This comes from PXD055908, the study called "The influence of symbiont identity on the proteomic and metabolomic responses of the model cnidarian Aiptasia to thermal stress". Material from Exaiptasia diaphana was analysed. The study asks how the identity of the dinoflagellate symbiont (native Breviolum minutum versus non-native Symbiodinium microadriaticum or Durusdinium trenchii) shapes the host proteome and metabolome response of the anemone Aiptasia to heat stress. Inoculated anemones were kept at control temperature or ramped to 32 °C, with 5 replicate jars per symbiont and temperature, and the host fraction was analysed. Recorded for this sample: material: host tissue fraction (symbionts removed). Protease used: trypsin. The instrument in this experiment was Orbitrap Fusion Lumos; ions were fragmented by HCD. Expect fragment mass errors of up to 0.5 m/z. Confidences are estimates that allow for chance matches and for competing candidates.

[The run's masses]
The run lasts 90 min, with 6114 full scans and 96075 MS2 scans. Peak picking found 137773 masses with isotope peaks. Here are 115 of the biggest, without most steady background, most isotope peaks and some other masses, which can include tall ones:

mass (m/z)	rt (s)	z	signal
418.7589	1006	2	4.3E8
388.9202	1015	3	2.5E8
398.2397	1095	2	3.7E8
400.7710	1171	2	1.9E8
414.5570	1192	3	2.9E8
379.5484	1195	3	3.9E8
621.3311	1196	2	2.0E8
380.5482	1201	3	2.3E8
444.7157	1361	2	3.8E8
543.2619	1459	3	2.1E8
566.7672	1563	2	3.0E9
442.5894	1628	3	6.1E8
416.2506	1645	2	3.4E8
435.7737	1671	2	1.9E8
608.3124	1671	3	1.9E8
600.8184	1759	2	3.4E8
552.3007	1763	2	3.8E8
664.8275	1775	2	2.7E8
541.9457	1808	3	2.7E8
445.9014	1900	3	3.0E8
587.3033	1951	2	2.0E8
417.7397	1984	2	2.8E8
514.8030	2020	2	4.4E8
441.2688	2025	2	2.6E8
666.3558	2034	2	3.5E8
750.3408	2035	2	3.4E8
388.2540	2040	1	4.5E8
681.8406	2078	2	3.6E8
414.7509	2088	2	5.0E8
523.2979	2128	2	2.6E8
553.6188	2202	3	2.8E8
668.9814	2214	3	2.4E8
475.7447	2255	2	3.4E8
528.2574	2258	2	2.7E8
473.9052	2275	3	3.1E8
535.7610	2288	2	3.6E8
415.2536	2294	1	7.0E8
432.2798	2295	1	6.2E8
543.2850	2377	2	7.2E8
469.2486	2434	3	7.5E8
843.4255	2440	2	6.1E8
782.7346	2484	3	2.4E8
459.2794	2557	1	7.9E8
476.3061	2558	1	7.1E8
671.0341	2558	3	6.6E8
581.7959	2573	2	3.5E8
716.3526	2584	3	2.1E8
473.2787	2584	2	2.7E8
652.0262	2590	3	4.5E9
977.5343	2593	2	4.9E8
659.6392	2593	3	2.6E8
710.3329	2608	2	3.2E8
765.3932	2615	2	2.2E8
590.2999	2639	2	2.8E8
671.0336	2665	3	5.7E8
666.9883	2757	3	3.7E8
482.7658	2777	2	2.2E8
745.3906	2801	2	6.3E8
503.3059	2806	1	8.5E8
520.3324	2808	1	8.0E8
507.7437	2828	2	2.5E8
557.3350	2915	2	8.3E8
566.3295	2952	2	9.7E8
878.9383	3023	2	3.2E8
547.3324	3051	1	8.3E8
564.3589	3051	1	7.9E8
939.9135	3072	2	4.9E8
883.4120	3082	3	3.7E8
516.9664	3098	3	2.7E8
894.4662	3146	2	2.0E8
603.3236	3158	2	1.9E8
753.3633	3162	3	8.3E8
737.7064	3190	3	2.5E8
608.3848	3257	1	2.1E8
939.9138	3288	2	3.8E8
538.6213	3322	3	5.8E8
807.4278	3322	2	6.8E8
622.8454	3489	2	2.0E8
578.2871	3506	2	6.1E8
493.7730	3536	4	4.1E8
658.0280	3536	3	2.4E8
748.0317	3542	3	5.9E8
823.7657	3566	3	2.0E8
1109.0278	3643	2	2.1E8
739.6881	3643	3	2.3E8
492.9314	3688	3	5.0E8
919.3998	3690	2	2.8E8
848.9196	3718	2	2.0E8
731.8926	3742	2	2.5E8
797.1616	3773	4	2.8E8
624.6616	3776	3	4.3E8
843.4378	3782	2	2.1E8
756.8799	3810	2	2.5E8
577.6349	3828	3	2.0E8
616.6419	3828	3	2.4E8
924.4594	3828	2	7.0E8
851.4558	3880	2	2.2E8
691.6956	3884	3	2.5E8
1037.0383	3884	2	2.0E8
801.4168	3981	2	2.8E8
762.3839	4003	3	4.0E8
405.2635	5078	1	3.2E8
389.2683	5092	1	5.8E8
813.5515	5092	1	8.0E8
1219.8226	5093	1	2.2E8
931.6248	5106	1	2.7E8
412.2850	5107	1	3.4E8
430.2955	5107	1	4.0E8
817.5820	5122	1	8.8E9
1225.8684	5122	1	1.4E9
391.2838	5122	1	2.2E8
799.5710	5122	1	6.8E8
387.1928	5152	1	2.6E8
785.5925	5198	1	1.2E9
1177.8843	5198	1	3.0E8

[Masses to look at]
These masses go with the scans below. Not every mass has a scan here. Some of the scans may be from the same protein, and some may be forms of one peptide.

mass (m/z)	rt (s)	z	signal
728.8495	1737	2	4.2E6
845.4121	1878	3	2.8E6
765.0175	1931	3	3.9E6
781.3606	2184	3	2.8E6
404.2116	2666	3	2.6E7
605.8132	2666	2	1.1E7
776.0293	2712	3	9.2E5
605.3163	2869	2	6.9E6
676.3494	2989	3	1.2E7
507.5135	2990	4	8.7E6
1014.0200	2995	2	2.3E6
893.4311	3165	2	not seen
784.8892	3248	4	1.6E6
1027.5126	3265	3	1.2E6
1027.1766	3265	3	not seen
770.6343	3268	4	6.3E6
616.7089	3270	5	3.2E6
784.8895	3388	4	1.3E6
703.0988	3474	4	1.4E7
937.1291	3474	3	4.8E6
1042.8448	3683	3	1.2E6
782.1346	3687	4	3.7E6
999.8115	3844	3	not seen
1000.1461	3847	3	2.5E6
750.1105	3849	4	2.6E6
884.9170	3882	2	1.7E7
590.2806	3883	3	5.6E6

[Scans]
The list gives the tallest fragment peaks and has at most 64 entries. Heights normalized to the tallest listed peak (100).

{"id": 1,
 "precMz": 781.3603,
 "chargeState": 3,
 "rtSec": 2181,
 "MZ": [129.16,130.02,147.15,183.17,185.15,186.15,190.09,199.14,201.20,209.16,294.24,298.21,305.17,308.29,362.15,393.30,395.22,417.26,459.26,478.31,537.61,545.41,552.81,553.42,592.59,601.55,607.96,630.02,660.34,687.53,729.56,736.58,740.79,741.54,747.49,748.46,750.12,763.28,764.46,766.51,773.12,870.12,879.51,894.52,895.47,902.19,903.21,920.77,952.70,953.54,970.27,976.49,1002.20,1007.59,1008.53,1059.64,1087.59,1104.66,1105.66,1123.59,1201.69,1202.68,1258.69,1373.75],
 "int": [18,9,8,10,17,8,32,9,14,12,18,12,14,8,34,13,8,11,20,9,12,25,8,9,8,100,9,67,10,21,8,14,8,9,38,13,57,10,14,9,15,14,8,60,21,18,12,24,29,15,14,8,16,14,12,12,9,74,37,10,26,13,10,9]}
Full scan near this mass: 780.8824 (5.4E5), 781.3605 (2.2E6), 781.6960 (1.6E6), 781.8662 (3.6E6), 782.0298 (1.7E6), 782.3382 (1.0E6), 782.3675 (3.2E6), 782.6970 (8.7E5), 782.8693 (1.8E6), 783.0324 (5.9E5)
Peptide: EPIVTSEDYGKDEDSAQAM(ox)LK
Estimated probability: 99%
Source protein: Spectrin alpha chain (A0A913XIN2)
Fragment matches: [(601.55, "y16(3+) or b11-H2O(2+)"), (952.70, "y17(2+)"), (129.16, "y1-H2O"), (902.19, "y16(2+)"), (1002.20, "y18(2+)"), (736.58, "y13(2+)"), (764.46, "y7"), (209.16, "b2-H2O"), (1123.59, "y10"), (660.34, "y6-NH3"), (553.42, "y10-H2O(2+)"), (199.14, "a2"), (478.31, "y4"), (879.51, "y8"), (147.15, "y1")]

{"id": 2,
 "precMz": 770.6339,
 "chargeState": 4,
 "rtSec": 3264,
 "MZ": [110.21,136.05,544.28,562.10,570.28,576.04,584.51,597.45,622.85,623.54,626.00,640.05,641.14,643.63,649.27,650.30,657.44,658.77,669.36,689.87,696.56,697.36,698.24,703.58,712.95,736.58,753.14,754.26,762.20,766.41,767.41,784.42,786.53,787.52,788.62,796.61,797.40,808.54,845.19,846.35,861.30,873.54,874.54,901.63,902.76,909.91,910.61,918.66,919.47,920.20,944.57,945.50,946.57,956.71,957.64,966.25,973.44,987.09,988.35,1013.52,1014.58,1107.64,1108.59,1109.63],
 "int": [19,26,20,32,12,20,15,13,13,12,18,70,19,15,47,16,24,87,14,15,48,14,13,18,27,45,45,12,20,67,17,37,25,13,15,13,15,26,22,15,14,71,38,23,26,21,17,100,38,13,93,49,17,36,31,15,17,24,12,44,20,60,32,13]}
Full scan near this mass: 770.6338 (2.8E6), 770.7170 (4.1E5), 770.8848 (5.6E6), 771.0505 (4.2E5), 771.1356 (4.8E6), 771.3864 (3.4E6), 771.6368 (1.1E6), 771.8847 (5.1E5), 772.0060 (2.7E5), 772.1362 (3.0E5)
Peptide: NRLDAVDATGHQLISEDHYASELIQQR
Estimated probability: 99%
Source protein: Spectrin alpha chain (A0A913XIN2)
Fragment matches: [(918.66, "b17(2+)"), (944.57, "y8"), (658.77, "b18(3+)"), (873.54, "y7"), (640.05, "b12(2+)"), (1107.64, "y9"), (945.50, "y8 iso1"), (696.56, "b13(2+)"), (753.14, "b14(2+)"), (1013.52, "b10"), (874.54, "y7 iso1"), (784.42, "b7"), (1108.59, "y9 iso1"), (136.05, "Imm-Y"), (786.53, "y6"), (657.44, "y5"), (987.09, "b18(2+)"), (901.63, "y15(2+)"), (845.19, "y14(2+)"), (1014.58, "b10 iso1"), (544.28, "y4"), (576.04, "b11(2+)"), (110.21, "Imm-H"), (689.87, "y17(3+)"), (788.62, "y13(2+)"), (669.36, "b6"), (861.30, "b16(2+) or y23(3+)"), (622.85, "y10(2+)"), (787.52, "y6 iso1"), (796.61, "b15(2+)"), (570.28, "b5")]

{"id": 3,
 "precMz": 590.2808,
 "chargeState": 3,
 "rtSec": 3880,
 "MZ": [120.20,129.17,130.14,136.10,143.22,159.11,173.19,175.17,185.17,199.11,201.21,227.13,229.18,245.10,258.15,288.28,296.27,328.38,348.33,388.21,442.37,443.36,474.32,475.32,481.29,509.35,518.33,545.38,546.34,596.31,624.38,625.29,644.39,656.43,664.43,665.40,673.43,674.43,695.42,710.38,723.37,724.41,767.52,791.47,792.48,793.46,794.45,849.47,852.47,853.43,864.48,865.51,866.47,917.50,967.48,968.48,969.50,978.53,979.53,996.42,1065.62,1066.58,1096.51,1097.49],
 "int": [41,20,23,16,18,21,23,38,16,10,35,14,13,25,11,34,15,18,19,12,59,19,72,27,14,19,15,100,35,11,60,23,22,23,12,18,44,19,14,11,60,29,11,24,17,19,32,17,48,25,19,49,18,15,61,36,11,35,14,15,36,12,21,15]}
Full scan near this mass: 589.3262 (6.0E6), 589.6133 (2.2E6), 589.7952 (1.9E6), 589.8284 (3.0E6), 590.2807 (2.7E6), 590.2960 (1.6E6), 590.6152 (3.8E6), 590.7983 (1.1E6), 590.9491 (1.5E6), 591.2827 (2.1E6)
Peptide: (pyro)-QFLHDVEDEQAWIR
Estimated probability: 99%
Source protein: Spectrin alpha chain (A0A913XIN2)
Fragment matches: [(545.38, "y4"), (474.32, "y3"), (967.48, "b8"), (723.37, "b6"), (624.38, "b5"), (852.47, "b7"), (673.43, "y5"), (120.20, "Imm-F"), (175.17, "y1"), (968.48, "b8 iso1"), (546.34, "y4 iso1"), (288.28, "y2"), (724.41, "b6 iso1"), (475.32, "y3 iso1"), (853.43, "b7 iso1"), (656.43, "y5-NH3"), (625.29, "b5 iso1"), (1096.51, "b9"), (159.11, "Imm-W"), (674.43, "y5 iso1"), (509.35, "b4"), (1097.49, "b9 iso1"), (917.50, "y7"), (481.29, "a4"), (695.42, "a6"), (596.31, "a5")]

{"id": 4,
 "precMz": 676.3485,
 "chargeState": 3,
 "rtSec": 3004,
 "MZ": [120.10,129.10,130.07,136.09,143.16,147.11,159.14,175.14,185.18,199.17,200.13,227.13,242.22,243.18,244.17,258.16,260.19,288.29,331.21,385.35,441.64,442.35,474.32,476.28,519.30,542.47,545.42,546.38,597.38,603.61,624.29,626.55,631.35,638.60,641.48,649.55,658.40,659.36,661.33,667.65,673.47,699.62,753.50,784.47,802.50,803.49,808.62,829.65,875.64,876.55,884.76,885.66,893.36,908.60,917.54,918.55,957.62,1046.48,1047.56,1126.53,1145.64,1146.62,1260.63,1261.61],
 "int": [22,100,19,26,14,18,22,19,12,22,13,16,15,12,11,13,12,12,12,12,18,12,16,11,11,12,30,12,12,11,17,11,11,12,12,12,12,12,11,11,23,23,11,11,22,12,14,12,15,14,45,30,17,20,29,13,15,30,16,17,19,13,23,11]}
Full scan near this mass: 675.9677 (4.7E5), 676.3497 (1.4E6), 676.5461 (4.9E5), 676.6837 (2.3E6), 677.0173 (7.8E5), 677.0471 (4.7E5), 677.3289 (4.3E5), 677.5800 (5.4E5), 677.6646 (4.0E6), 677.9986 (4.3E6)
Relative to scan 3, this peptide measures about 258.20 Da heavier. Shared peaks include scan 3's y1, y2, y3, y4, y5 and y7.
Peptide: LKQFLHDVEDEQAWIR
Estimated probability: 99%
Source protein: Spectrin alpha chain (A0A913XIN2)
Fragment matches: [(884.76, "y14-H2O(2+)"), (1046.48, "y8"), (545.42, "y4"), (917.54, "y7"), (1260.63, "y10"), (699.62, "y11(2+)"), (673.47, "y5"), (159.14, "Imm-W"), (802.50, "y6"), (120.10, "Imm-F"), (175.14, "y1"), (1145.64, "y9"), (893.36, "y14(2+)"), (1047.56, "y8 iso1"), (474.32, "y3"), (957.62, "y15(2+)"), (242.22, "b2"), (918.55, "y7 iso1"), (1146.62, "y9 iso1"), (546.38, "y4 iso1"), (829.65, "y13(2+)"), (288.29, "y2"), (803.49, "y6 iso1"), (784.47, "y6-H2O"), (1261.61, "y10 iso1")]

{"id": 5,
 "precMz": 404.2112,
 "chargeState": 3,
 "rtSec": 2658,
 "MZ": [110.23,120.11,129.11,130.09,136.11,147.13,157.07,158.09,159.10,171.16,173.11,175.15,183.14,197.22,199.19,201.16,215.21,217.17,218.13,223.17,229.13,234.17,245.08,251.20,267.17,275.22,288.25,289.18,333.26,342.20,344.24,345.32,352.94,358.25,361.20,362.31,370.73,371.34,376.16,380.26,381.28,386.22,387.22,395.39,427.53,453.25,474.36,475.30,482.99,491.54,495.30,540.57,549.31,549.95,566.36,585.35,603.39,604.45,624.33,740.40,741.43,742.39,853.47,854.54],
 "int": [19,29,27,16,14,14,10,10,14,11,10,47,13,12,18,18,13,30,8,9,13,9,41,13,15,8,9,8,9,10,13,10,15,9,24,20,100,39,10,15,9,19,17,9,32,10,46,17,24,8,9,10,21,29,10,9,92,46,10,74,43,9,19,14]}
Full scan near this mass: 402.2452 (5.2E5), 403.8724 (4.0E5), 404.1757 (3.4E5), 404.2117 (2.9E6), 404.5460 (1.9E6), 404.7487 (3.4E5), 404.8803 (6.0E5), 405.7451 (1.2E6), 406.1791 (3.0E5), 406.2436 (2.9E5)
Peptide: LDELHELWR
Estimated probability: 99%
Source protein: Spectrin alpha chain (A0A913XIN2)
Fragment matches: [(370.73, "y5(2+)"), (603.39, "y4"), (740.40, "y5"), (175.15, "y1"), (474.36, "y3"), (604.45, "y4 iso1"), (741.43, "y5 iso1"), (427.53, "y6(2+)"), (361.20, "y2"), (549.31, "y8(2+)"), (853.47, "y6"), (110.23, "Imm-H"), (201.16, "a2"), (475.30, "y3 iso1"), (159.10, "Imm-W"), (229.13, "b2"), (344.24, "y2-NH3"), (453.25, "b4-H2O"), (358.25, "b3")]

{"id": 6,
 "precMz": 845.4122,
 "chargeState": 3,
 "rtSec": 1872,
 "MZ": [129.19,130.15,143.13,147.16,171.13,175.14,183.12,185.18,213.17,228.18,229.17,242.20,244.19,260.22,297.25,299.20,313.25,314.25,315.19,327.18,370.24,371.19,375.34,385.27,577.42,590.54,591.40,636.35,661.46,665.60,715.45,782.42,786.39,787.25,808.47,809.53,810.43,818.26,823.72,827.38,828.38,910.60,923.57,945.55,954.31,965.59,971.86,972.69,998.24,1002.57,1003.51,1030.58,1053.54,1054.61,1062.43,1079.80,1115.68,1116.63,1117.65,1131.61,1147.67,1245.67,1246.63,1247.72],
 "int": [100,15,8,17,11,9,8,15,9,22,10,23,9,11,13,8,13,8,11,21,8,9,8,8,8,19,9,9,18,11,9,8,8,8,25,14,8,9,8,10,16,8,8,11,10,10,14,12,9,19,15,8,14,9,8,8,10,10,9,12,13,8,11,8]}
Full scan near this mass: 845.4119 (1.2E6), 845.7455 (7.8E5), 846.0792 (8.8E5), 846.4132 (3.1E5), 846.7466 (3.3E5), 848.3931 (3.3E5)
Peptide: IKAVESSGQEM(ox)LNEGHFASDQIK
Estimated probability: 99%
Source protein: Spectrin alpha chain (A0A913XIN2)
Fragment matches: [(129.19, "y1-H2O"), (808.47, "y7"), (242.20, "b2"), (1002.57, "y9"), (661.46, "y6"), (147.16, "y1"), (809.53, "y7 iso1"), (313.25, "b3"), (1131.61, "y10"), (945.55, "y8"), (665.60, "y18(3+)"), (260.22, "y2"), (954.31, "y17(2+)"), (715.45, "b7"), (818.26, "y14(2+)"), (636.35, "b12-H2O(2+) or y17(3+)"), (786.39, "b15-H2O(2+)"), (1245.67, "y11"), (910.60, "y16(2+)"), (370.24, "y3-H2O"), (1062.43, "y19(2+)")]

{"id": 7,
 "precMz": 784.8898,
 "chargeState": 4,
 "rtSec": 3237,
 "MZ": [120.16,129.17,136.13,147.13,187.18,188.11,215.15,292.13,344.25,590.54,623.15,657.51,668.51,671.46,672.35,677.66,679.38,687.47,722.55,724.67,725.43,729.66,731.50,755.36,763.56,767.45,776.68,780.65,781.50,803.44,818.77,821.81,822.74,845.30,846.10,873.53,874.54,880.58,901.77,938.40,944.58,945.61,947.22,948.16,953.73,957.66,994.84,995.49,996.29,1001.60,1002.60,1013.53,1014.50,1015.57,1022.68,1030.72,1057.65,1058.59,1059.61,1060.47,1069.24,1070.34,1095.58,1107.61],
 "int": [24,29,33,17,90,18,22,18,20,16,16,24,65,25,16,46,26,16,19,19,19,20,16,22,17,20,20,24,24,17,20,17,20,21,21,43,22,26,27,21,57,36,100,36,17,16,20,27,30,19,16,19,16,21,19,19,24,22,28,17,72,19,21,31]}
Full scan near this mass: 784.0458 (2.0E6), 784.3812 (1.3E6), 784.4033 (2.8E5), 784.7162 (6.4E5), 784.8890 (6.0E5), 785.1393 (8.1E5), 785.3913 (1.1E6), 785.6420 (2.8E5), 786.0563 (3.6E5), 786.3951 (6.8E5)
Relative to scan 2, the neutral mass is about 57.02 Da heavier. Recurring here: that scan's b10, y5, y7, y8, y9, y10(2+), y14(2+) and y15(2+). Moved by the same mass, divided by the ion's charge: scan 2's b12(2+) to 668.51, b17(2+) to 947.22, b18(2+) to 1015.57, b18(3+) to 677.66.
Peptide: NRLDAVDATGH(cam)QLISEDHYASELIQQR
Estimated probability: 60%
Other candidates: NRLD(cam)AVDATGHQLISEDHYASELIQQR, 5%; NRLDAVD(cam)ATGHQLISEDHYASELIQQR, 5%
These differ only in where the modification sits.
Source protein: Spectrin alpha chain (A0A913XIN2), if the peptide is right
Fragment matches (first sequence): [(947.22, "b17(2+)"), (668.51, "b12(2+)"), (944.58, "y8"), (677.66, "b18(3+)"), (873.53, "y7"), (945.61, "y8 iso1"), (136.13, "Imm-Y"), (1107.61, "y9"), (901.77, "y15(2+)"), (995.49, "b10-H2O"), (880.58, "b16-H2O(2+) or y23(3+)"), (780.65, "prec-H2O(4+)"), (657.51, "y5"), (874.54, "y7 iso1"), (845.30, "y14(2+)"), (1015.57, "b18(2+)"), (767.45, "b7-NH3"), (1013.53, "b10"), (623.15, "y10(2+)")]

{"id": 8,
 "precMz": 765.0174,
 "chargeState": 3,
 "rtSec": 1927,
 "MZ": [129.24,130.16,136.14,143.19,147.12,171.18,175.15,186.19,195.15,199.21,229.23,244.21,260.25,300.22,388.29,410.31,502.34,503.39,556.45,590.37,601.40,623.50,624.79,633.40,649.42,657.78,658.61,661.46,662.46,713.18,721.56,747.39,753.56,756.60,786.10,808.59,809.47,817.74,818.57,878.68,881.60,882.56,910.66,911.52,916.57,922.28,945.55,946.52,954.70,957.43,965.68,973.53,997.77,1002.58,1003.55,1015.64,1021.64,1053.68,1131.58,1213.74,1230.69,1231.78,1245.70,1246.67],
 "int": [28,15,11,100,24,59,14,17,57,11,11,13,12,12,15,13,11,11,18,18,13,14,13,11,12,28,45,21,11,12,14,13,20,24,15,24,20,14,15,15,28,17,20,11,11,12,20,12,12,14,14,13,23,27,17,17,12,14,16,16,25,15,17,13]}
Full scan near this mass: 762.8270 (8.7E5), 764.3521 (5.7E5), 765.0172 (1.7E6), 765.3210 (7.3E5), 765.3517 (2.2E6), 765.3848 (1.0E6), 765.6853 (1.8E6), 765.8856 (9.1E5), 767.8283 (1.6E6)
Relative to scan 6, this peptide measures about 241.18 Da lighter. Recurring here: scan 6's y1, y2, y6, y8, y9, y10, y11 and y16(2+).
Peptide: AVESSGQEM(ox)LNEGHFASDQIK
Estimated probability: 99%
Source protein: Spectrin alpha chain (A0A913XIN2)
Fragment matches: [(143.19, "a2"), (171.18, "b2"), (1002.58, "y9"), (808.59, "y7 or b15-NH3(2+)"), (147.12, "y1"), (997.77, "y18(2+)"), (661.46, "y6"), (910.66, "y16(2+)"), (945.55, "y8"), (753.56, "y13(2+)"), (590.37, "y5"), (1245.70, "y11"), (1003.55, "y9 iso1"), (1131.58, "y10"), (388.29, "y3"), (623.50, "y11(2+)"), (1246.67, "y11 iso1"), (946.52, "y8 iso1"), (300.22, "b3"), (260.25, "y2"), (503.39, "y4"), (662.46, "y6 iso1")]

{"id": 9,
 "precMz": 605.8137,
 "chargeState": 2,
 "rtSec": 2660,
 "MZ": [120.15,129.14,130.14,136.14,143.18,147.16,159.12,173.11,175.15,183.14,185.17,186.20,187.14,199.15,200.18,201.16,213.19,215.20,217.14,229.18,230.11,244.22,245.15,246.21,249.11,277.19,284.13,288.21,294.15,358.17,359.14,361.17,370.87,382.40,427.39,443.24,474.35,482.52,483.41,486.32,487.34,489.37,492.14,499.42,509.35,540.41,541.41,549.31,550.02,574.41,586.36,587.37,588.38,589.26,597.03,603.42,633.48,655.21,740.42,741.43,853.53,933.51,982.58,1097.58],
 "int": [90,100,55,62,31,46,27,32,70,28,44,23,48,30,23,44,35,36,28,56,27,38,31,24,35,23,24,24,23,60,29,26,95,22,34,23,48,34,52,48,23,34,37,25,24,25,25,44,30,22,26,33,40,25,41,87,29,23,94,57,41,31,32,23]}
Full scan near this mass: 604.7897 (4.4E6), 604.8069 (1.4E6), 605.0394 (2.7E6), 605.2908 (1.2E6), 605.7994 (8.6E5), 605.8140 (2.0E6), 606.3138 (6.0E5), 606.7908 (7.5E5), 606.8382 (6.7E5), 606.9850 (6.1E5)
The same neutral mass as scan 5, at another charge and at about the same time. Recurring here: that scan's y2, y3, y4, y5, y5(2+), y6, y6(2+) and y8(2+).
Peptide: LDELHELWR
Estimated probability: 99%
Source protein: Spectrin alpha chain (A0A913XIN2)
Fragment matches: [(370.87, "y5(2+)"), (740.42, "y5"), (603.42, "y4"), (175.15, "y1"), (358.17, "b3"), (741.43, "y5 iso1"), (229.18, "b2"), (474.35, "y3"), (549.31, "y8(2+)"), (201.16, "a2"), (853.53, "y6"), (597.03, "prec-H2O(2+)"), (427.39, "y6(2+)"), (982.58, "y7"), (159.12, "Imm-W"), (361.17, "y2"), (586.36, "y4-NH3"), (540.41, "y8-H2O(2+)"), (1097.58, "y8")]

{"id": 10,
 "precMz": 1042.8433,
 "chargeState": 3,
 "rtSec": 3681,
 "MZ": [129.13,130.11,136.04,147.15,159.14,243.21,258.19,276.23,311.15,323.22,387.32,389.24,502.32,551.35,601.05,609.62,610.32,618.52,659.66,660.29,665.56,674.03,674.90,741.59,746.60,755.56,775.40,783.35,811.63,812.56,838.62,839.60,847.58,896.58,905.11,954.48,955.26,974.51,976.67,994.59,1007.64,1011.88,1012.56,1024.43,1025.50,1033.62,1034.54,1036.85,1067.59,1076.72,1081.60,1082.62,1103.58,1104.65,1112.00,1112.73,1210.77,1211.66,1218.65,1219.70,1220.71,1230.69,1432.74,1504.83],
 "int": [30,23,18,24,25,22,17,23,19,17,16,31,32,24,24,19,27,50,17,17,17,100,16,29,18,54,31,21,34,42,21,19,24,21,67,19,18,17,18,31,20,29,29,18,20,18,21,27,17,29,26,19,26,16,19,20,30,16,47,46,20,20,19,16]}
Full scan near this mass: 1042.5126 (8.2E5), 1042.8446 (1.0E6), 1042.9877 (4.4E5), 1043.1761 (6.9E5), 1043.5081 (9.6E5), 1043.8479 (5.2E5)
Peptide: KGHLDDSLQSHQYLADVDEAQSWLLEK as its M+1 isotope
Estimated probability: 99%
Source protein: Spectrin alpha chain (A0A913XIN2)
Fragment matches: [(674.03, "b12(2+)"), (905.11, "b16(2+)"), (755.56, "b13(2+)"), (1218.65, "y10 or b11"), (502.32, "y4"), (389.24, "y3"), (994.59, "b9"), (775.40, "y6"), (129.13, "y1-H2O"), (1210.77, "b22-H2O(2+)"), (1076.72, "b19(2+)"), (1011.88, "b18(2+)"), (1036.85, "prec-H2O(3+)"), (1103.58, "y9"), (1081.60, "b10"), (159.14, "Imm-W"), (551.35, "b5"), (147.15, "y1"), (847.58, "b15(2+)"), (276.23, "y2"), (838.62, "b15-H2O(2+)"), (1230.69, "y21(2+)"), (1082.62, "b10 iso1"), (1432.74, "y12"), (1112.00, "b20(2+)"), (954.48, "y16(2+) or b17(2+)"), (136.04, "Imm-Y"), (746.60, "b13-H2O(2+)"), (974.51, "y8"), (323.22, "b3"), (258.19, "y2-H2O"), (1067.59, "b19-H2O(2+)"), (659.66, "y11(2+)"), (1104.65, "y9 iso1")]

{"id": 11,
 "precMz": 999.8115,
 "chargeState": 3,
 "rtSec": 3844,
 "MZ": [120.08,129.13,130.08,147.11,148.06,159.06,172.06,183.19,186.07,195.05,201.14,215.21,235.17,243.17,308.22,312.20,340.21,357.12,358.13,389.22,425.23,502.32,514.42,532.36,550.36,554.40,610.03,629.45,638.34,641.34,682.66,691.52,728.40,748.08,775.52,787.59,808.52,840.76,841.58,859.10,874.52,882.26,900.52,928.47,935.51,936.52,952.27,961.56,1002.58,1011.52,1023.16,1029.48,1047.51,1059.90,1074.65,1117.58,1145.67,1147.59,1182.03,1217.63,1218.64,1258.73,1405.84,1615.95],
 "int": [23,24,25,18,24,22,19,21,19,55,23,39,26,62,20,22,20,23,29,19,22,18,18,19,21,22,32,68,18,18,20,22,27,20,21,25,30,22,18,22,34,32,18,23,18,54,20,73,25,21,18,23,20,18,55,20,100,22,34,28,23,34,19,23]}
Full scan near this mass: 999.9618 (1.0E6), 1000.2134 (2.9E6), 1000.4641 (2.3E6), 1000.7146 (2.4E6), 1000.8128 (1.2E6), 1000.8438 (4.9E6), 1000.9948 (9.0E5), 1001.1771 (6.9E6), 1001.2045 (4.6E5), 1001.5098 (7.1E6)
Peptide: GHLDDSLQSHQYLADVDEAQSWLLEK
Estimated probability: 90%
Source protein: Spectrin alpha chain (A0A913XIN2)
Fragment matches: [(195.05, "b2"), (936.52, "b9-NH3"), (610.03, "b11(2+) or y10(2+)"), (130.08, "y1-NH3"), (129.13, "y1-H2O"), (159.06, "Imm-W"), (691.52, "b12(2+)"), (840.76, "b15(2+)"), (775.52, "y6"), (748.08, "b13(2+)"), (308.22, "b3"), (389.22, "y3"), (935.51, "b9-H2O or y24(3+)"), (147.11, "y1"), (1023.16, "y17(2+)"), (502.32, "y4")]

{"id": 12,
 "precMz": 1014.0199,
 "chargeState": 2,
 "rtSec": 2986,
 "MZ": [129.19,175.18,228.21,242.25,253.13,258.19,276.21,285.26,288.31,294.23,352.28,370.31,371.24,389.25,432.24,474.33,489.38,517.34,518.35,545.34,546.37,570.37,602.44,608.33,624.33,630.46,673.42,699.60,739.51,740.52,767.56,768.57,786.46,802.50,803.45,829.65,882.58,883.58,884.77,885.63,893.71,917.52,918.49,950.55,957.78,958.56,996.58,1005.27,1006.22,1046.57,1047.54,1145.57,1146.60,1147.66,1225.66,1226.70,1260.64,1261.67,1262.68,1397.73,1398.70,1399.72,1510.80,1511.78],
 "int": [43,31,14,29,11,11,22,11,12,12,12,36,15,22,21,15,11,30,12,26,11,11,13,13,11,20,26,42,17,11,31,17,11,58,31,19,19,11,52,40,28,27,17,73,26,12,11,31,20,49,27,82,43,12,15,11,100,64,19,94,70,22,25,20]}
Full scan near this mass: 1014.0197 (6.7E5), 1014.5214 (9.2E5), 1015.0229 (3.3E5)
Same neutral mass as scan 4, in a different charge state and at about the same time. The peaks in common include that scan's y7, y8, y9, y10, y11(2+), y13(2+), y14(2+) and y15(2+).
Peptide: LKQFLHDVEDEQAWIR
Estimated probability: 99%
Source protein: Spectrin alpha chain (A0A913XIN2)
Fragment matches: [(1260.64, "y10"), (1397.73, "y11"), (1145.57, "y9"), (1398.70, "y11 iso1"), (1261.67, "y10 iso1"), (802.50, "y6"), (1046.57, "y8"), (1146.60, "y9 iso1"), (699.60, "y11(2+)"), (370.31, "b3"), (767.56, "b6"), (175.18, "y1"), (803.45, "y6 iso1"), (1005.27, "prec-H2O(2+)"), (517.34, "b4"), (242.25, "b2"), (893.71, "y14(2+)"), (1047.54, "y8 iso1"), (917.52, "y7"), (545.34, "y4"), (673.42, "y5"), (957.78, "y15(2+)"), (1510.80, "y12"), (1511.78, "y12 iso1"), (630.46, "b5"), (829.65, "y13(2+)"), (882.58, "b7"), (739.51, "a6"), (918.49, "y7 iso1"), (768.57, "b6 iso1"), (474.33, "y3"), (1225.66, "b10"), (602.44, "a5"), (352.28, "b3-H2O"), (288.31, "y2"), (518.35, "b4 iso1"), (489.38, "a4"), (883.58, "b7 iso1"), (1226.70, "b10 iso1"), (546.37, "y4 iso1")]

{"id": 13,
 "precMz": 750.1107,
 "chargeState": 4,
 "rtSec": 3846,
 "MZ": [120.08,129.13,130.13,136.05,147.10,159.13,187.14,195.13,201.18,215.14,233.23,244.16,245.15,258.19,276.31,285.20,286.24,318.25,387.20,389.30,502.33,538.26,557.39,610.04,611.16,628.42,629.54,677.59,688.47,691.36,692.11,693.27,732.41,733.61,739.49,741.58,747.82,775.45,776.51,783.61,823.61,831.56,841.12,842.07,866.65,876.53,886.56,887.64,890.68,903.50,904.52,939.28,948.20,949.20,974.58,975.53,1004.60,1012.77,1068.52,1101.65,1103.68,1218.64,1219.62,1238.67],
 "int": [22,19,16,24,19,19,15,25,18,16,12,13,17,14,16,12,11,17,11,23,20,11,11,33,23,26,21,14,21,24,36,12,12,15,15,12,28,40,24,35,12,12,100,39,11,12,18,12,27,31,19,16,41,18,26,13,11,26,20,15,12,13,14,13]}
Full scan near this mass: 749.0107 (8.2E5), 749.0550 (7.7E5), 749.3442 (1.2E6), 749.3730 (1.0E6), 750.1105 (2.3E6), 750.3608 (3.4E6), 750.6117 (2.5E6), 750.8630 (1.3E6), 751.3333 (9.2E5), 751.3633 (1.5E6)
Same neutral mass as scan 11, in a different charge state and at about the same time. The peaks in common include scan 11's b2, b12(2+), b13(2+), b15(2+), y1, y3, y4 and y6.
Peptide: GHLDDSLQSHQYLADVDEAQSWLLEK
Estimated probability: 99%
Source protein: Spectrin alpha chain (A0A913XIN2)
Fragment matches: [(841.12, "b15(2+)"), (948.20, "b17(2+)"), (775.45, "y6"), (783.61, "b14(2+)"), (610.04, "b11(2+) or y10(2+)"), (903.50, "y7"), (747.82, "b13(2+)"), (890.68, "y15(2+) or b16(2+)"), (1012.77, "b18(2+)"), (974.58, "y8"), (195.13, "b2"), (691.36, "b12(2+)"), (136.05, "Imm-Y"), (776.51, "y6 iso1"), (389.30, "y3"), (688.47, "y5"), (502.33, "y4"), (159.13, "Imm-W"), (904.52, "y7 iso1"), (147.10, "y1"), (129.13, "y1-H2O"), (276.31, "y2"), (258.19, "y2-H2O"), (1218.64, "y10 or b11"), (975.53, "y8 iso1"), (1103.68, "y9"), (538.26, "b5")]

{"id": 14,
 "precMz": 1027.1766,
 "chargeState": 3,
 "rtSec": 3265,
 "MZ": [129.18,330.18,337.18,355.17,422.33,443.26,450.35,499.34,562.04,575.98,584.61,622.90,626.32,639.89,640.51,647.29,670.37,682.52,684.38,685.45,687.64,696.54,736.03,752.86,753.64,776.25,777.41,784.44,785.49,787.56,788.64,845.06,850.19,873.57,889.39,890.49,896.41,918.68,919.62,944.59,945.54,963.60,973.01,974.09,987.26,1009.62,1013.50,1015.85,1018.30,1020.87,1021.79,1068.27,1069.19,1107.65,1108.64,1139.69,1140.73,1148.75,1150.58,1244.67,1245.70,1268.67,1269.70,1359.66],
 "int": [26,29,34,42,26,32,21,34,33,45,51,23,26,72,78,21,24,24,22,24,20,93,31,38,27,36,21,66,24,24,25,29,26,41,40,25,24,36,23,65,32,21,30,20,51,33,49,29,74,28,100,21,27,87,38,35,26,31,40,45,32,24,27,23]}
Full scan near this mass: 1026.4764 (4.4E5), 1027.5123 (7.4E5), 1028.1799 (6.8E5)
The same neutral mass as scan 2, in a different charge state and at about the same time. The peaks in common include scan 2's b17(2+), b18(2+), y7, y8, y9, y10(2+), y13(2+) and y14(2+).
Peptide: NRLDAVDATGHQLISEDHYASELIQQR
Estimated probability: 99%
Source protein: Spectrin alpha chain (A0A913XIN2)
Fragment matches: [(696.54, "b13(2+)"), (1107.65, "y9"), (639.89, "b12(2+)"), (784.44, "b7"), (944.59, "y8"), (987.26, "b18(2+)"), (1013.50, "b10"), (1244.67, "y10"), (575.98, "b11(2+)"), (873.57, "y7"), (1150.58, "b11"), (1108.64, "y9 iso1"), (752.86, "b14(2+)"), (918.68, "b17(2+)"), (499.34, "b4"), (1245.70, "y10 iso1"), (945.54, "y8 iso1"), (1148.75, "y20(2+)"), (845.06, "y14(2+)"), (788.64, "y13(2+)"), (787.56, "b15-H2O(2+)"), (1268.67, "b23(2+)"), (785.49, "b7 iso1"), (1359.66, "y11"), (622.90, "y10(2+)"), (687.64, "b13-H2O(2+)")]

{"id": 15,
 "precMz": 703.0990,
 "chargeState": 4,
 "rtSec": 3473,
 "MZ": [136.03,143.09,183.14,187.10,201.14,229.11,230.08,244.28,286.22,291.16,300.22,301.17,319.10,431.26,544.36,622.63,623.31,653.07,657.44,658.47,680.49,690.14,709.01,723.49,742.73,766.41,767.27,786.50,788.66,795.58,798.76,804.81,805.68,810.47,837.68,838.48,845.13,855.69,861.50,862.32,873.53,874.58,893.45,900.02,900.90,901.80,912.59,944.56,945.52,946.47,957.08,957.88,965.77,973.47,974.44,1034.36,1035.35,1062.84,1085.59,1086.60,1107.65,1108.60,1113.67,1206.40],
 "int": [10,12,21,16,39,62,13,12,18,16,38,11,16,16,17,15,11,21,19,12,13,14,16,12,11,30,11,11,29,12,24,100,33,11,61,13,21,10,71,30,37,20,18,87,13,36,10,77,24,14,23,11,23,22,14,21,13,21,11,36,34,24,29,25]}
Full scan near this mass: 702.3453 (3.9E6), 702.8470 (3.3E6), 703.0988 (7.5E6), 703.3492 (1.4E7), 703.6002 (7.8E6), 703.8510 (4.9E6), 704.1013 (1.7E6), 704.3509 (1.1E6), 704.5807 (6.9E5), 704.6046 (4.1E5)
Compared with scan 2, this peptide measures about 270.14 Da lighter. Shared peaks include that scan's y5, y6, y7, y8, y9, y13(2+), y14(2+) and y15(2+). Moved by the same mass: that scan's b5 to 300.22 (b3 here).
Peptide: LDAVDATGHQLISEDHYASELIQQR
Estimated probability: 99%
Source protein: Spectrin alpha chain (A0A913XIN2)
Fragment matches: [(804.81, "y21(3+)"), (944.56, "y8"), (861.50, "y23(3+)"), (229.11, "b2"), (837.68, "y22(3+)"), (201.14, "a2"), (300.22, "b3"), (873.53, "y7"), (901.80, "y15(2+)"), (1107.65, "y9"), (766.41, "y20(3+)"), (788.66, "y13(2+)"), (1206.40, "y21(2+)"), (945.52, "y8 iso1"), (1108.60, "y9 iso1"), (965.77, "y16(2+)"), (1062.84, "y18(2+)"), (1034.36, "y17(2+)"), (845.13, "y14(2+)"), (874.58, "y7 iso1"), (657.44, "y5"), (286.22, "y2-NH3"), (544.36, "y4"), (431.26, "y3"), (709.01, "y18(3+)"), (680.49, "y11(2+)"), (786.50, "y6"), (742.73, "y19(3+)"), (136.03, "Imm-Y")]

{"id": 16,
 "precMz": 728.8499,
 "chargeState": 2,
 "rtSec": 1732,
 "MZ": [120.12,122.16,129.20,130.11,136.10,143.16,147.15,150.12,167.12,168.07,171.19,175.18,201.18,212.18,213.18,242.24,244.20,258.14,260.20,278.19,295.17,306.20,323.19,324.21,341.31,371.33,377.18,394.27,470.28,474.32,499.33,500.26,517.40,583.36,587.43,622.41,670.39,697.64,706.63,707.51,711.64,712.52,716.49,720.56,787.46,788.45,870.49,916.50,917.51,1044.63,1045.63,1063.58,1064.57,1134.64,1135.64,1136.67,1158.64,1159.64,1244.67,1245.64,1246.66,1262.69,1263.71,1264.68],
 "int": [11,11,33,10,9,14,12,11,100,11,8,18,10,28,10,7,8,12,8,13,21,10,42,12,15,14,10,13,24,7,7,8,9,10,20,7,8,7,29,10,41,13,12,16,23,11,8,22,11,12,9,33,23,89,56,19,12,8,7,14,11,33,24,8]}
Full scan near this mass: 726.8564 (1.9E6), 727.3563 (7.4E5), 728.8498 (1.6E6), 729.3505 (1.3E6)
Peptide: H(cam)QAFEAELNANR
Estimated probability: 55%
Other candidates: (cam)-HQAFEAELNANR, 30%
These differ only in where the modification sits.
Source protein: Spectrin alpha chain (A0A913XIN2)
Fragment matches (first sequence): [(167.12, "a1"), (1134.64, "y10"), (1135.64, "y10 iso1"), (323.19, "b2"), (1063.58, "y9"), (1262.69, "y11"), (1263.71, "y11 iso1"), (1064.57, "y9 iso1"), (787.46, "y7"), (916.50, "y8"), (295.17, "a2"), (587.43, "y5"), (175.18, "y1"), (1245.64, "y11-NH3"), (371.33, "b6(2+)"), (394.27, "b3"), (716.49, "y6"), (917.51, "y8 iso1"), (120.12, "Imm-F"), (788.45, "y7 iso1"), (1246.66, "y11-NH3 iso1"), (377.18, "b3-NH3"), (306.20, "b2-NH3"), (670.39, "b5"), (870.49, "b7"), (474.32, "y4"), (1244.67, "y11-H2O")]

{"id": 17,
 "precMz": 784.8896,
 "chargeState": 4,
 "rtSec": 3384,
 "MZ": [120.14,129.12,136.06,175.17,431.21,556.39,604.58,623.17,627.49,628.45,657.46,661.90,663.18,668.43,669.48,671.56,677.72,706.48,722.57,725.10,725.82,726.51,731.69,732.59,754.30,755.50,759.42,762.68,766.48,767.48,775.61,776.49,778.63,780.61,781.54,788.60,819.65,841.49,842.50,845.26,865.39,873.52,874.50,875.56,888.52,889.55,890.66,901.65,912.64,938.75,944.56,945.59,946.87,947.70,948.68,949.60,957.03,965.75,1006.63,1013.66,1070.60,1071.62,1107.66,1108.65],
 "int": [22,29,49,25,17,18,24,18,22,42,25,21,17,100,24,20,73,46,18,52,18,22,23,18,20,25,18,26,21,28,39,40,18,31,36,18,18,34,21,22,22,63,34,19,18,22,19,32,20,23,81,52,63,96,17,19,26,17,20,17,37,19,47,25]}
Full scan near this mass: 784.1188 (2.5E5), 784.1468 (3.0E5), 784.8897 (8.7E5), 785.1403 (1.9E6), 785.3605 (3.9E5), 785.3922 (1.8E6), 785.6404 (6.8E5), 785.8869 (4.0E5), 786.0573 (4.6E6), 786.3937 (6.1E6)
Peptide: (cam)-NRLDAVDATGHQLISEDHYASELIQQR
Estimated probability: 35%
Other candidates: NRLD(cam)AVDATGHQLISEDHYASELIQQR, 25%
These differ only in where the modification sits.
Source protein: Spectrin alpha chain (A0A913XIN2), if the peptide is right
Fragment matches (first sequence): [(668.43, "b12(2+)"), (944.56, "y8"), (677.72, "b18(3+)"), (946.87, "b17(2+)"), (873.52, "y7"), (945.59, "y8 iso1"), (725.10, "b13(2+)"), (136.06, "Imm-Y"), (1107.66, "y9"), (1070.60, "b10"), (781.54, "b14(2+)"), (841.49, "b7"), (874.50, "y7 iso1"), (901.65, "y15(2+)"), (780.61, "prec-H2O(4+)"), (1108.65, "y9 iso1"), (175.17, "y1"), (657.46, "y5"), (604.58, "b11(2+)"), (627.49, "b5"), (889.55, "b16(2+)"), (845.26, "y14(2+)"), (726.51, "b6"), (842.50, "b7 iso1"), (912.64, "b8"), (1006.63, "b18-H2O(2+)"), (1071.62, "b10 iso1"), (556.39, "b4"), (788.60, "y13(2+)"), (1013.66, "b9"), (431.21, "y3"), (965.75, "y16(2+)")]

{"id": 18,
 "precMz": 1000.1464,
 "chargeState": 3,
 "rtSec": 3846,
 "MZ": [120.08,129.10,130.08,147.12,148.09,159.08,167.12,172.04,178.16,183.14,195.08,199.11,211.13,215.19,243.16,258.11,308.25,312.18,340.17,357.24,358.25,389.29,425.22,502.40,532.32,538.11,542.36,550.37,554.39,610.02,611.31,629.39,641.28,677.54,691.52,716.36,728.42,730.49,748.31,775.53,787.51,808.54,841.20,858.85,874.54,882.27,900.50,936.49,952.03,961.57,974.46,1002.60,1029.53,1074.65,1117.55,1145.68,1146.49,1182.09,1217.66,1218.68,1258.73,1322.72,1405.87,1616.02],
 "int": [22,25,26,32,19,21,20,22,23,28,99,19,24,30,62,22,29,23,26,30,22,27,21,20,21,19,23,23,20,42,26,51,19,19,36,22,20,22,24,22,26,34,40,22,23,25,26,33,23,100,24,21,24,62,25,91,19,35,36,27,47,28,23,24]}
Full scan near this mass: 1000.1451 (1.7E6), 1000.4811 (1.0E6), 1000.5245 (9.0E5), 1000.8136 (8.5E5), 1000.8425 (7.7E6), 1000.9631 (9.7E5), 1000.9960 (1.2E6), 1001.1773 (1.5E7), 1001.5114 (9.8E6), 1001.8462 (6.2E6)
Peptide: GHLDDSLQSHQYLADVDEAQSWLLEK as its M+1 isotope
Estimated probability: 98%
Source protein: Spectrin alpha chain (A0A913XIN2)
Fragment matches: [(195.08, "b2"), (610.02, "b11(2+) or y10(2+)"), (841.20, "b15(2+)"), (691.52, "b12(2+)"), (936.49, "b9-NH3"), (147.12, "y1"), (308.25, "b3"), (389.29, "y3"), (129.10, "y1-H2O"), (748.31, "b13(2+) or y19-H2O(3+)"), (974.46, "y8"), (775.53, "y6"), (258.11, "y2-H2O"), (159.08, "Imm-W"), (167.12, "a2"), (502.40, "y4")]

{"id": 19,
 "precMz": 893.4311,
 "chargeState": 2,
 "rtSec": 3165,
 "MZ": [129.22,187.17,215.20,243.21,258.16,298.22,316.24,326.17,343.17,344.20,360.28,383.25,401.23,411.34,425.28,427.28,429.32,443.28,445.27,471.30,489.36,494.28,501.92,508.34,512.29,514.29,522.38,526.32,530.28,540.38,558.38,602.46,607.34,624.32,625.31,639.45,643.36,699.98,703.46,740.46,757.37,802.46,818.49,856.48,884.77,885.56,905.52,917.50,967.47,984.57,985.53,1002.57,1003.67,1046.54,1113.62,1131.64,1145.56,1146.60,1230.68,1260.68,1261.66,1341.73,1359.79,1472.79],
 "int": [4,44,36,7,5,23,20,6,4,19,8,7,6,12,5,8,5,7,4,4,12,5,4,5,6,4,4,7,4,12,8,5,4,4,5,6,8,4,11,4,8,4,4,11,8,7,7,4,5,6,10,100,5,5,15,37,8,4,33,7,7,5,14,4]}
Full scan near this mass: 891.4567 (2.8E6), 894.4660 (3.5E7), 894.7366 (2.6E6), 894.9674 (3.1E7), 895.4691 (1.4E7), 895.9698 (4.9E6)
Relative to scan 3, the neutral mass is about 17.03 Da heavier. Recurring here: scan 3's y7. Moved by the same mass: that scan's b4 to 526.32, b6 to 740.46, b8 to 984.57, b9 to 1113.62.
Peptide: QFLHDVEDEQAWIR
Estimated probability: 90%
Source protein: Spectrin alpha chain (A0A913XIN2)
Fragment matches: [(1113.62, "b9"), (1145.56, "y9"), (526.32, "b4"), (1260.68, "y10"), (1261.66, "y10 iso1"), (984.57, "b8"), (1046.54, "y8"), (967.47, "b8-NH3"), (258.16, "b2-H2O"), (508.34, "b4-H2O"), (1146.60, "y9 iso1"), (740.46, "b6"), (624.32, "b5-NH3"), (802.46, "y6"), (917.50, "y7")]

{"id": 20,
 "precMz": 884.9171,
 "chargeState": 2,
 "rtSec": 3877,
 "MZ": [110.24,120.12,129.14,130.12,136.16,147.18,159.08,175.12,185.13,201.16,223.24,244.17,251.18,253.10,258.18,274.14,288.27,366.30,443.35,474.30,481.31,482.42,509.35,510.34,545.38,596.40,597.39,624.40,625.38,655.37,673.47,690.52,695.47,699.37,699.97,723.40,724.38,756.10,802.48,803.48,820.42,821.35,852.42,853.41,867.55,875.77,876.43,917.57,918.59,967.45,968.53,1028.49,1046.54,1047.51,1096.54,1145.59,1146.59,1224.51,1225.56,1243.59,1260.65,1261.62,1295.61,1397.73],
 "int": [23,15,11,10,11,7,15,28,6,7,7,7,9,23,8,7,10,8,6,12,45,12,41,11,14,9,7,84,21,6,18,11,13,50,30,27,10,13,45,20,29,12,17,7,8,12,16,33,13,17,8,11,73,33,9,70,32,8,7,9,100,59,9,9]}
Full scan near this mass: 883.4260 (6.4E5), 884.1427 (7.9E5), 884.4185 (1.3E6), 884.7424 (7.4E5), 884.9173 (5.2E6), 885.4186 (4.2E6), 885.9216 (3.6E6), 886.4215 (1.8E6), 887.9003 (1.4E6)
The same neutral mass as scan 3, at another charge and at about the same time. Recurring here: scan 3's b8, b9, y1, y2, y3, y4, y5 and y7.
Peptide: (pyro)-QFLHDVEDEQAWIR
Estimated probability: 99%
Source protein: Spectrin alpha chain (A0A913XIN2)
Fragment matches: [(1260.65, "y10"), (624.40, "b5"), (1046.54, "y8"), (1145.59, "y9"), (1261.62, "y10 iso1"), (699.37, "y11(2+)"), (481.31, "a4"), (802.48, "y6"), (509.35, "b4"), (1047.51, "y8 iso1"), (917.57, "y7"), (1146.59, "y9 iso1"), (820.42, "y13-H2O(2+)"), (175.12, "y1"), (723.40, "b6"), (110.24, "Imm-H"), (625.38, "b5 iso1"), (803.48, "y6 iso1"), (673.47, "y5"), (852.42, "b7"), (967.45, "b8"), (159.08, "Imm-W"), (120.12, "Imm-F"), (545.38, "y4"), (918.59, "y7 iso1"), (756.10, "y12(2+)"), (695.47, "a6"), (474.30, "y3"), (875.77, "prec-H2O(2+)"), (690.52, "y11-H2O(2+)"), (1028.49, "y8-H2O"), (510.34, "b4 iso1"), (288.27, "y2"), (724.38, "b6 iso1"), (1243.59, "y10-NH3"), (1096.54, "b9"), (596.40, "a5"), (1295.61, "b11"), (1397.73, "y11"), (1224.51, "b10"), (968.53, "b8 iso1"), (1225.56, "b10 iso1"), (853.41, "b7 iso1"), (655.37, "y5-H2O")]

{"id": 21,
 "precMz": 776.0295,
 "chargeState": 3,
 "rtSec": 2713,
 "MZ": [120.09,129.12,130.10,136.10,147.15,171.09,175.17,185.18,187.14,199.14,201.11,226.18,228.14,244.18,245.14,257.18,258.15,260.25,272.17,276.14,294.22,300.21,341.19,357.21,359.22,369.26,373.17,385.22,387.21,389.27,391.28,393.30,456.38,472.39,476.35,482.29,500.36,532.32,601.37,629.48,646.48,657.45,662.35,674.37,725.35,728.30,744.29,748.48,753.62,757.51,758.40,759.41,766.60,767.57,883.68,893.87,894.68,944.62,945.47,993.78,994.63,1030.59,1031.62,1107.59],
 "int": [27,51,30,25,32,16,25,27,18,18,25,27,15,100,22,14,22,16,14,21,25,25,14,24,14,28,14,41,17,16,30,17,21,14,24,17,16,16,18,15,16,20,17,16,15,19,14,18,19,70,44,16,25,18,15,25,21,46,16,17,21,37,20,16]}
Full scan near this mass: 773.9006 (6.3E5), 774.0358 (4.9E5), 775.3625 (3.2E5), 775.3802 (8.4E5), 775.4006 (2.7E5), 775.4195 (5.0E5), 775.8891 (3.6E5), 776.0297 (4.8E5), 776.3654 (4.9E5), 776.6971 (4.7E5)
Against scan 1, the neutral mass is about 15.99 Da lighter. The peaks in common include that scan's y1. Shifted by that mass, divided by the ion's charge: scan 1's y7 to 748.48, y10 to 1107.59, y16(2+) to 893.87, y17(2+) to 944.62.
Peptide: EPIVTSEDYGKDEDSAQAMLK
Estimated probability: 99%
Source protein: Spectrin alpha chain (A0A913XIN2)
Fragment matches: [(129.12, "y1-H2O"), (944.62, "y17(2+)"), (147.15, "y1"), (391.28, "y3"), (136.10, "Imm-Y"), (893.87, "y16(2+)"), (728.30, "y13(2+) or a7"), (748.48, "y7"), (199.14, "a2"), (1107.59, "y10"), (260.25, "y2"), (373.17, "y3-H2O")]

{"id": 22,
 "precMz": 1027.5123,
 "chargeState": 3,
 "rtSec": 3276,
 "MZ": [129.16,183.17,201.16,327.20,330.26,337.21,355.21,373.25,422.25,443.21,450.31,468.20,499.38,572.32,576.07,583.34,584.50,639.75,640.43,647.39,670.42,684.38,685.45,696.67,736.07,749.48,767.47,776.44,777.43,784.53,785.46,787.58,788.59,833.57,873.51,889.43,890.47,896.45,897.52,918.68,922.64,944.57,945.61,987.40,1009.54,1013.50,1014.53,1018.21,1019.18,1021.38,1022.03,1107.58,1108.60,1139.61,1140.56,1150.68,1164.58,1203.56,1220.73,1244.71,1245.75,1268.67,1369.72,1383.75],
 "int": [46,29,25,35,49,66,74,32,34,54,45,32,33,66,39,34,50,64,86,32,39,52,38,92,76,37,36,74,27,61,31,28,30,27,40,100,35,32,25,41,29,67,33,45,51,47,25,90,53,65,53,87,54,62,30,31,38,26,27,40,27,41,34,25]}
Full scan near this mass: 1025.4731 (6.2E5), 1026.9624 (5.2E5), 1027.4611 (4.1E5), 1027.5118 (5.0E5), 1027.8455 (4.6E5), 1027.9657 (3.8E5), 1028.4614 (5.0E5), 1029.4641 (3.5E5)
Peptide: NRLDAVDATGHQLISEDHYASELIQQR as its M+1 isotope
Estimated probability: 90%
Source protein: Spectrin alpha chain (A0A913XIN2)
Fragment matches: [(696.67, "b13(2+)"), (1107.58, "y9"), (944.57, "y8"), (1021.38, "prec-H2O(3+)"), (784.53, "b7"), (1108.60, "y9 iso1"), (1013.50, "b10"), (987.40, "b18(2+)"), (1268.67, "b23(2+)"), (918.68, "b17(2+)"), (1244.71, "y10"), (873.51, "y7"), (576.07, "b11(2+)"), (945.61, "y8 iso1"), (499.38, "b4"), (1150.68, "b11"), (785.46, "b7 iso1"), (788.59, "y13(2+)"), (787.58, "b15-H2O(2+)"), (1245.75, "y10 iso1"), (1014.53, "b10 iso1")]

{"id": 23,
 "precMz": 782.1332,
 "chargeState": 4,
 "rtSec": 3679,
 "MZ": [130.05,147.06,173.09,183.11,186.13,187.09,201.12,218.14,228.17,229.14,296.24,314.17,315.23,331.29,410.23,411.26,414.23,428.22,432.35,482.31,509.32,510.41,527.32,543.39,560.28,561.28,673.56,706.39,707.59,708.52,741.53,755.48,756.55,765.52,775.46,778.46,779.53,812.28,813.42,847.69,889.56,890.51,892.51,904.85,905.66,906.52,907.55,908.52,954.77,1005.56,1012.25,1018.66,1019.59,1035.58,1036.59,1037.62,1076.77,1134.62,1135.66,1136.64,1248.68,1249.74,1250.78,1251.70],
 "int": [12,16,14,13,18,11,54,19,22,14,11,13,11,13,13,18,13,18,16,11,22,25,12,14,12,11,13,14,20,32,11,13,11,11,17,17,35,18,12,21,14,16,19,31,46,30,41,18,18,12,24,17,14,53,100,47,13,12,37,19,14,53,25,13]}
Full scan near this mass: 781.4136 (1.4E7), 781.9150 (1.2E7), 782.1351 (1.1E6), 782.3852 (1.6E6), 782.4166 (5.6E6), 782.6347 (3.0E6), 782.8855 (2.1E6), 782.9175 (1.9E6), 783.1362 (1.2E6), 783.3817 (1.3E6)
Relative to scan 13, this peptide measures about 128.09 Da heavier. Shared peaks include that scan's y1 and y6. Shifted by that mass, divided by the ion's charge: that scan's b12(2+) to 755.48 (b13(2+) here), b13(2+) to 812.28 (b14(2+) here), b14(2+) to 847.69 (b15(2+) here), b15(2+) to 904.85 (b16(2+) here), b17(2+) to 1012.25 (b18(2+) here).
Peptide: KGHLDDSLQSHQYLADVDEAQSWLLEK
Estimated probability: 99%
Source protein: Spectrin alpha chain (A0A913XIN2)
Fragment matches: [(904.85, "b16(2+)"), (1012.25, "b18(2+)"), (847.69, "b15(2+)"), (812.28, "b14(2+)"), (954.77, "y16(2+) or b17(2+)"), (186.13, "b2"), (775.46, "y6"), (890.51, "y15(2+)"), (147.06, "y1"), (755.48, "b13(2+)"), (1076.77, "b19(2+)"), (130.05, "y1-NH3")]

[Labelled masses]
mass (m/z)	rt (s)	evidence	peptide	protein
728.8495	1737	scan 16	H(cam)QAFEAELNANR (site uncertain)	Spectrin alpha chain (A0A913XIN2)
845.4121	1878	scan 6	IKAVESSGQEM(ox)LNEGHFASDQIK	Spectrin alpha chain (A0A913XIN2)
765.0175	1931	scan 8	AVESSGQEM(ox)LNEGHFASDQIK	Spectrin alpha chain (A0A913XIN2)
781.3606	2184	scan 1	EPIVTSEDYGKDEDSAQAM(ox)LK	Spectrin alpha chain (A0A913XIN2)
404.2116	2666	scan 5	LDELHELWR	Spectrin alpha chain (A0A913XIN2)
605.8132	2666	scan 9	LDELHELWR	Spectrin alpha chain (A0A913XIN2)
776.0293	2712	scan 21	EPIVTSEDYGKDEDSAQAMLK	Spectrin alpha chain (A0A913XIN2)
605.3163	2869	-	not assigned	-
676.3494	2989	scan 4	LKQFLHDVEDEQAWIR	Spectrin alpha chain (A0A913XIN2)
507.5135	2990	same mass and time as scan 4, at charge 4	LKQFLHDVEDEQAWIR	Spectrin alpha chain (A0A913XIN2)
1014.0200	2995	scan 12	LKQFLHDVEDEQAWIR	Spectrin alpha chain (A0A913XIN2)
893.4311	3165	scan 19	QFLHDVEDEQAWIR	Spectrin alpha chain (A0A913XIN2)
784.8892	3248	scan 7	NRLDAVDATGH(cam)QLISEDHYASELIQQR (uncertain)	Spectrin alpha chain (A0A913XIN2), if the peptide is right
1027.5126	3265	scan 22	NRLDAVDATGHQLISEDHYASELIQQR as its M+1 isotope	Spectrin alpha chain (A0A913XIN2)
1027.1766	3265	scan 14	NRLDAVDATGHQLISEDHYASELIQQR	Spectrin alpha chain (A0A913XIN2)
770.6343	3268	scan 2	NRLDAVDATGHQLISEDHYASELIQQR	Spectrin alpha chain (A0A913XIN2)
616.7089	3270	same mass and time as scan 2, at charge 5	NRLDAVDATGHQLISEDHYASELIQQR	Spectrin alpha chain (A0A913XIN2)
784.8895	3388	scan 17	(cam)-NRLDAVDATGHQLISEDHYASELIQQR (only a guess)	Spectrin alpha chain (A0A913XIN2), if the peptide is right
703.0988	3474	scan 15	LDAVDATGHQLISEDHYASELIQQR	Spectrin alpha chain (A0A913XIN2)
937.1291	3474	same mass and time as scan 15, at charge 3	LDAVDATGHQLISEDHYASELIQQR	Spectrin alpha chain (A0A913XIN2)
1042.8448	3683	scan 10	KGHLDDSLQSHQYLADVDEAQSWLLEK as its M+1 isotope	Spectrin alpha chain (A0A913XIN2)
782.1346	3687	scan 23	KGHLDDSLQSHQYLADVDEAQSWLLEK	Spectrin alpha chain (A0A913XIN2)
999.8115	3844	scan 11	GHLDDSLQSHQYLADVDEAQSWLLEK	Spectrin alpha chain (A0A913XIN2)
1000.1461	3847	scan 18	GHLDDSLQSHQYLADVDEAQSWLLEK as its M+1 isotope	Spectrin alpha chain (A0A913XIN2)
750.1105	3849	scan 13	GHLDDSLQSHQYLADVDEAQSWLLEK	Spectrin alpha chain (A0A913XIN2)
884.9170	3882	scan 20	(pyro)-QFLHDVEDEQAWIR	Spectrin alpha chain (A0A913XIN2)
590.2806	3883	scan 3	(pyro)-QFLHDVEDEQAWIR	Spectrin alpha chain (A0A913XIN2)

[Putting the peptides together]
- Scans 1, 2, 3, 4, 5, 6, 8, 9, 10, 11, 12, 13, 14, 15, 16, 18, 19, 20, 21, 22 and 23: 11 peptides of Spectrin alpha chain (A0A913XIN2). These scans cover residues 618-665, 789-804, 843-865 and 886-933 of its 2413 residues. Scans 7 and 17 may belong here too.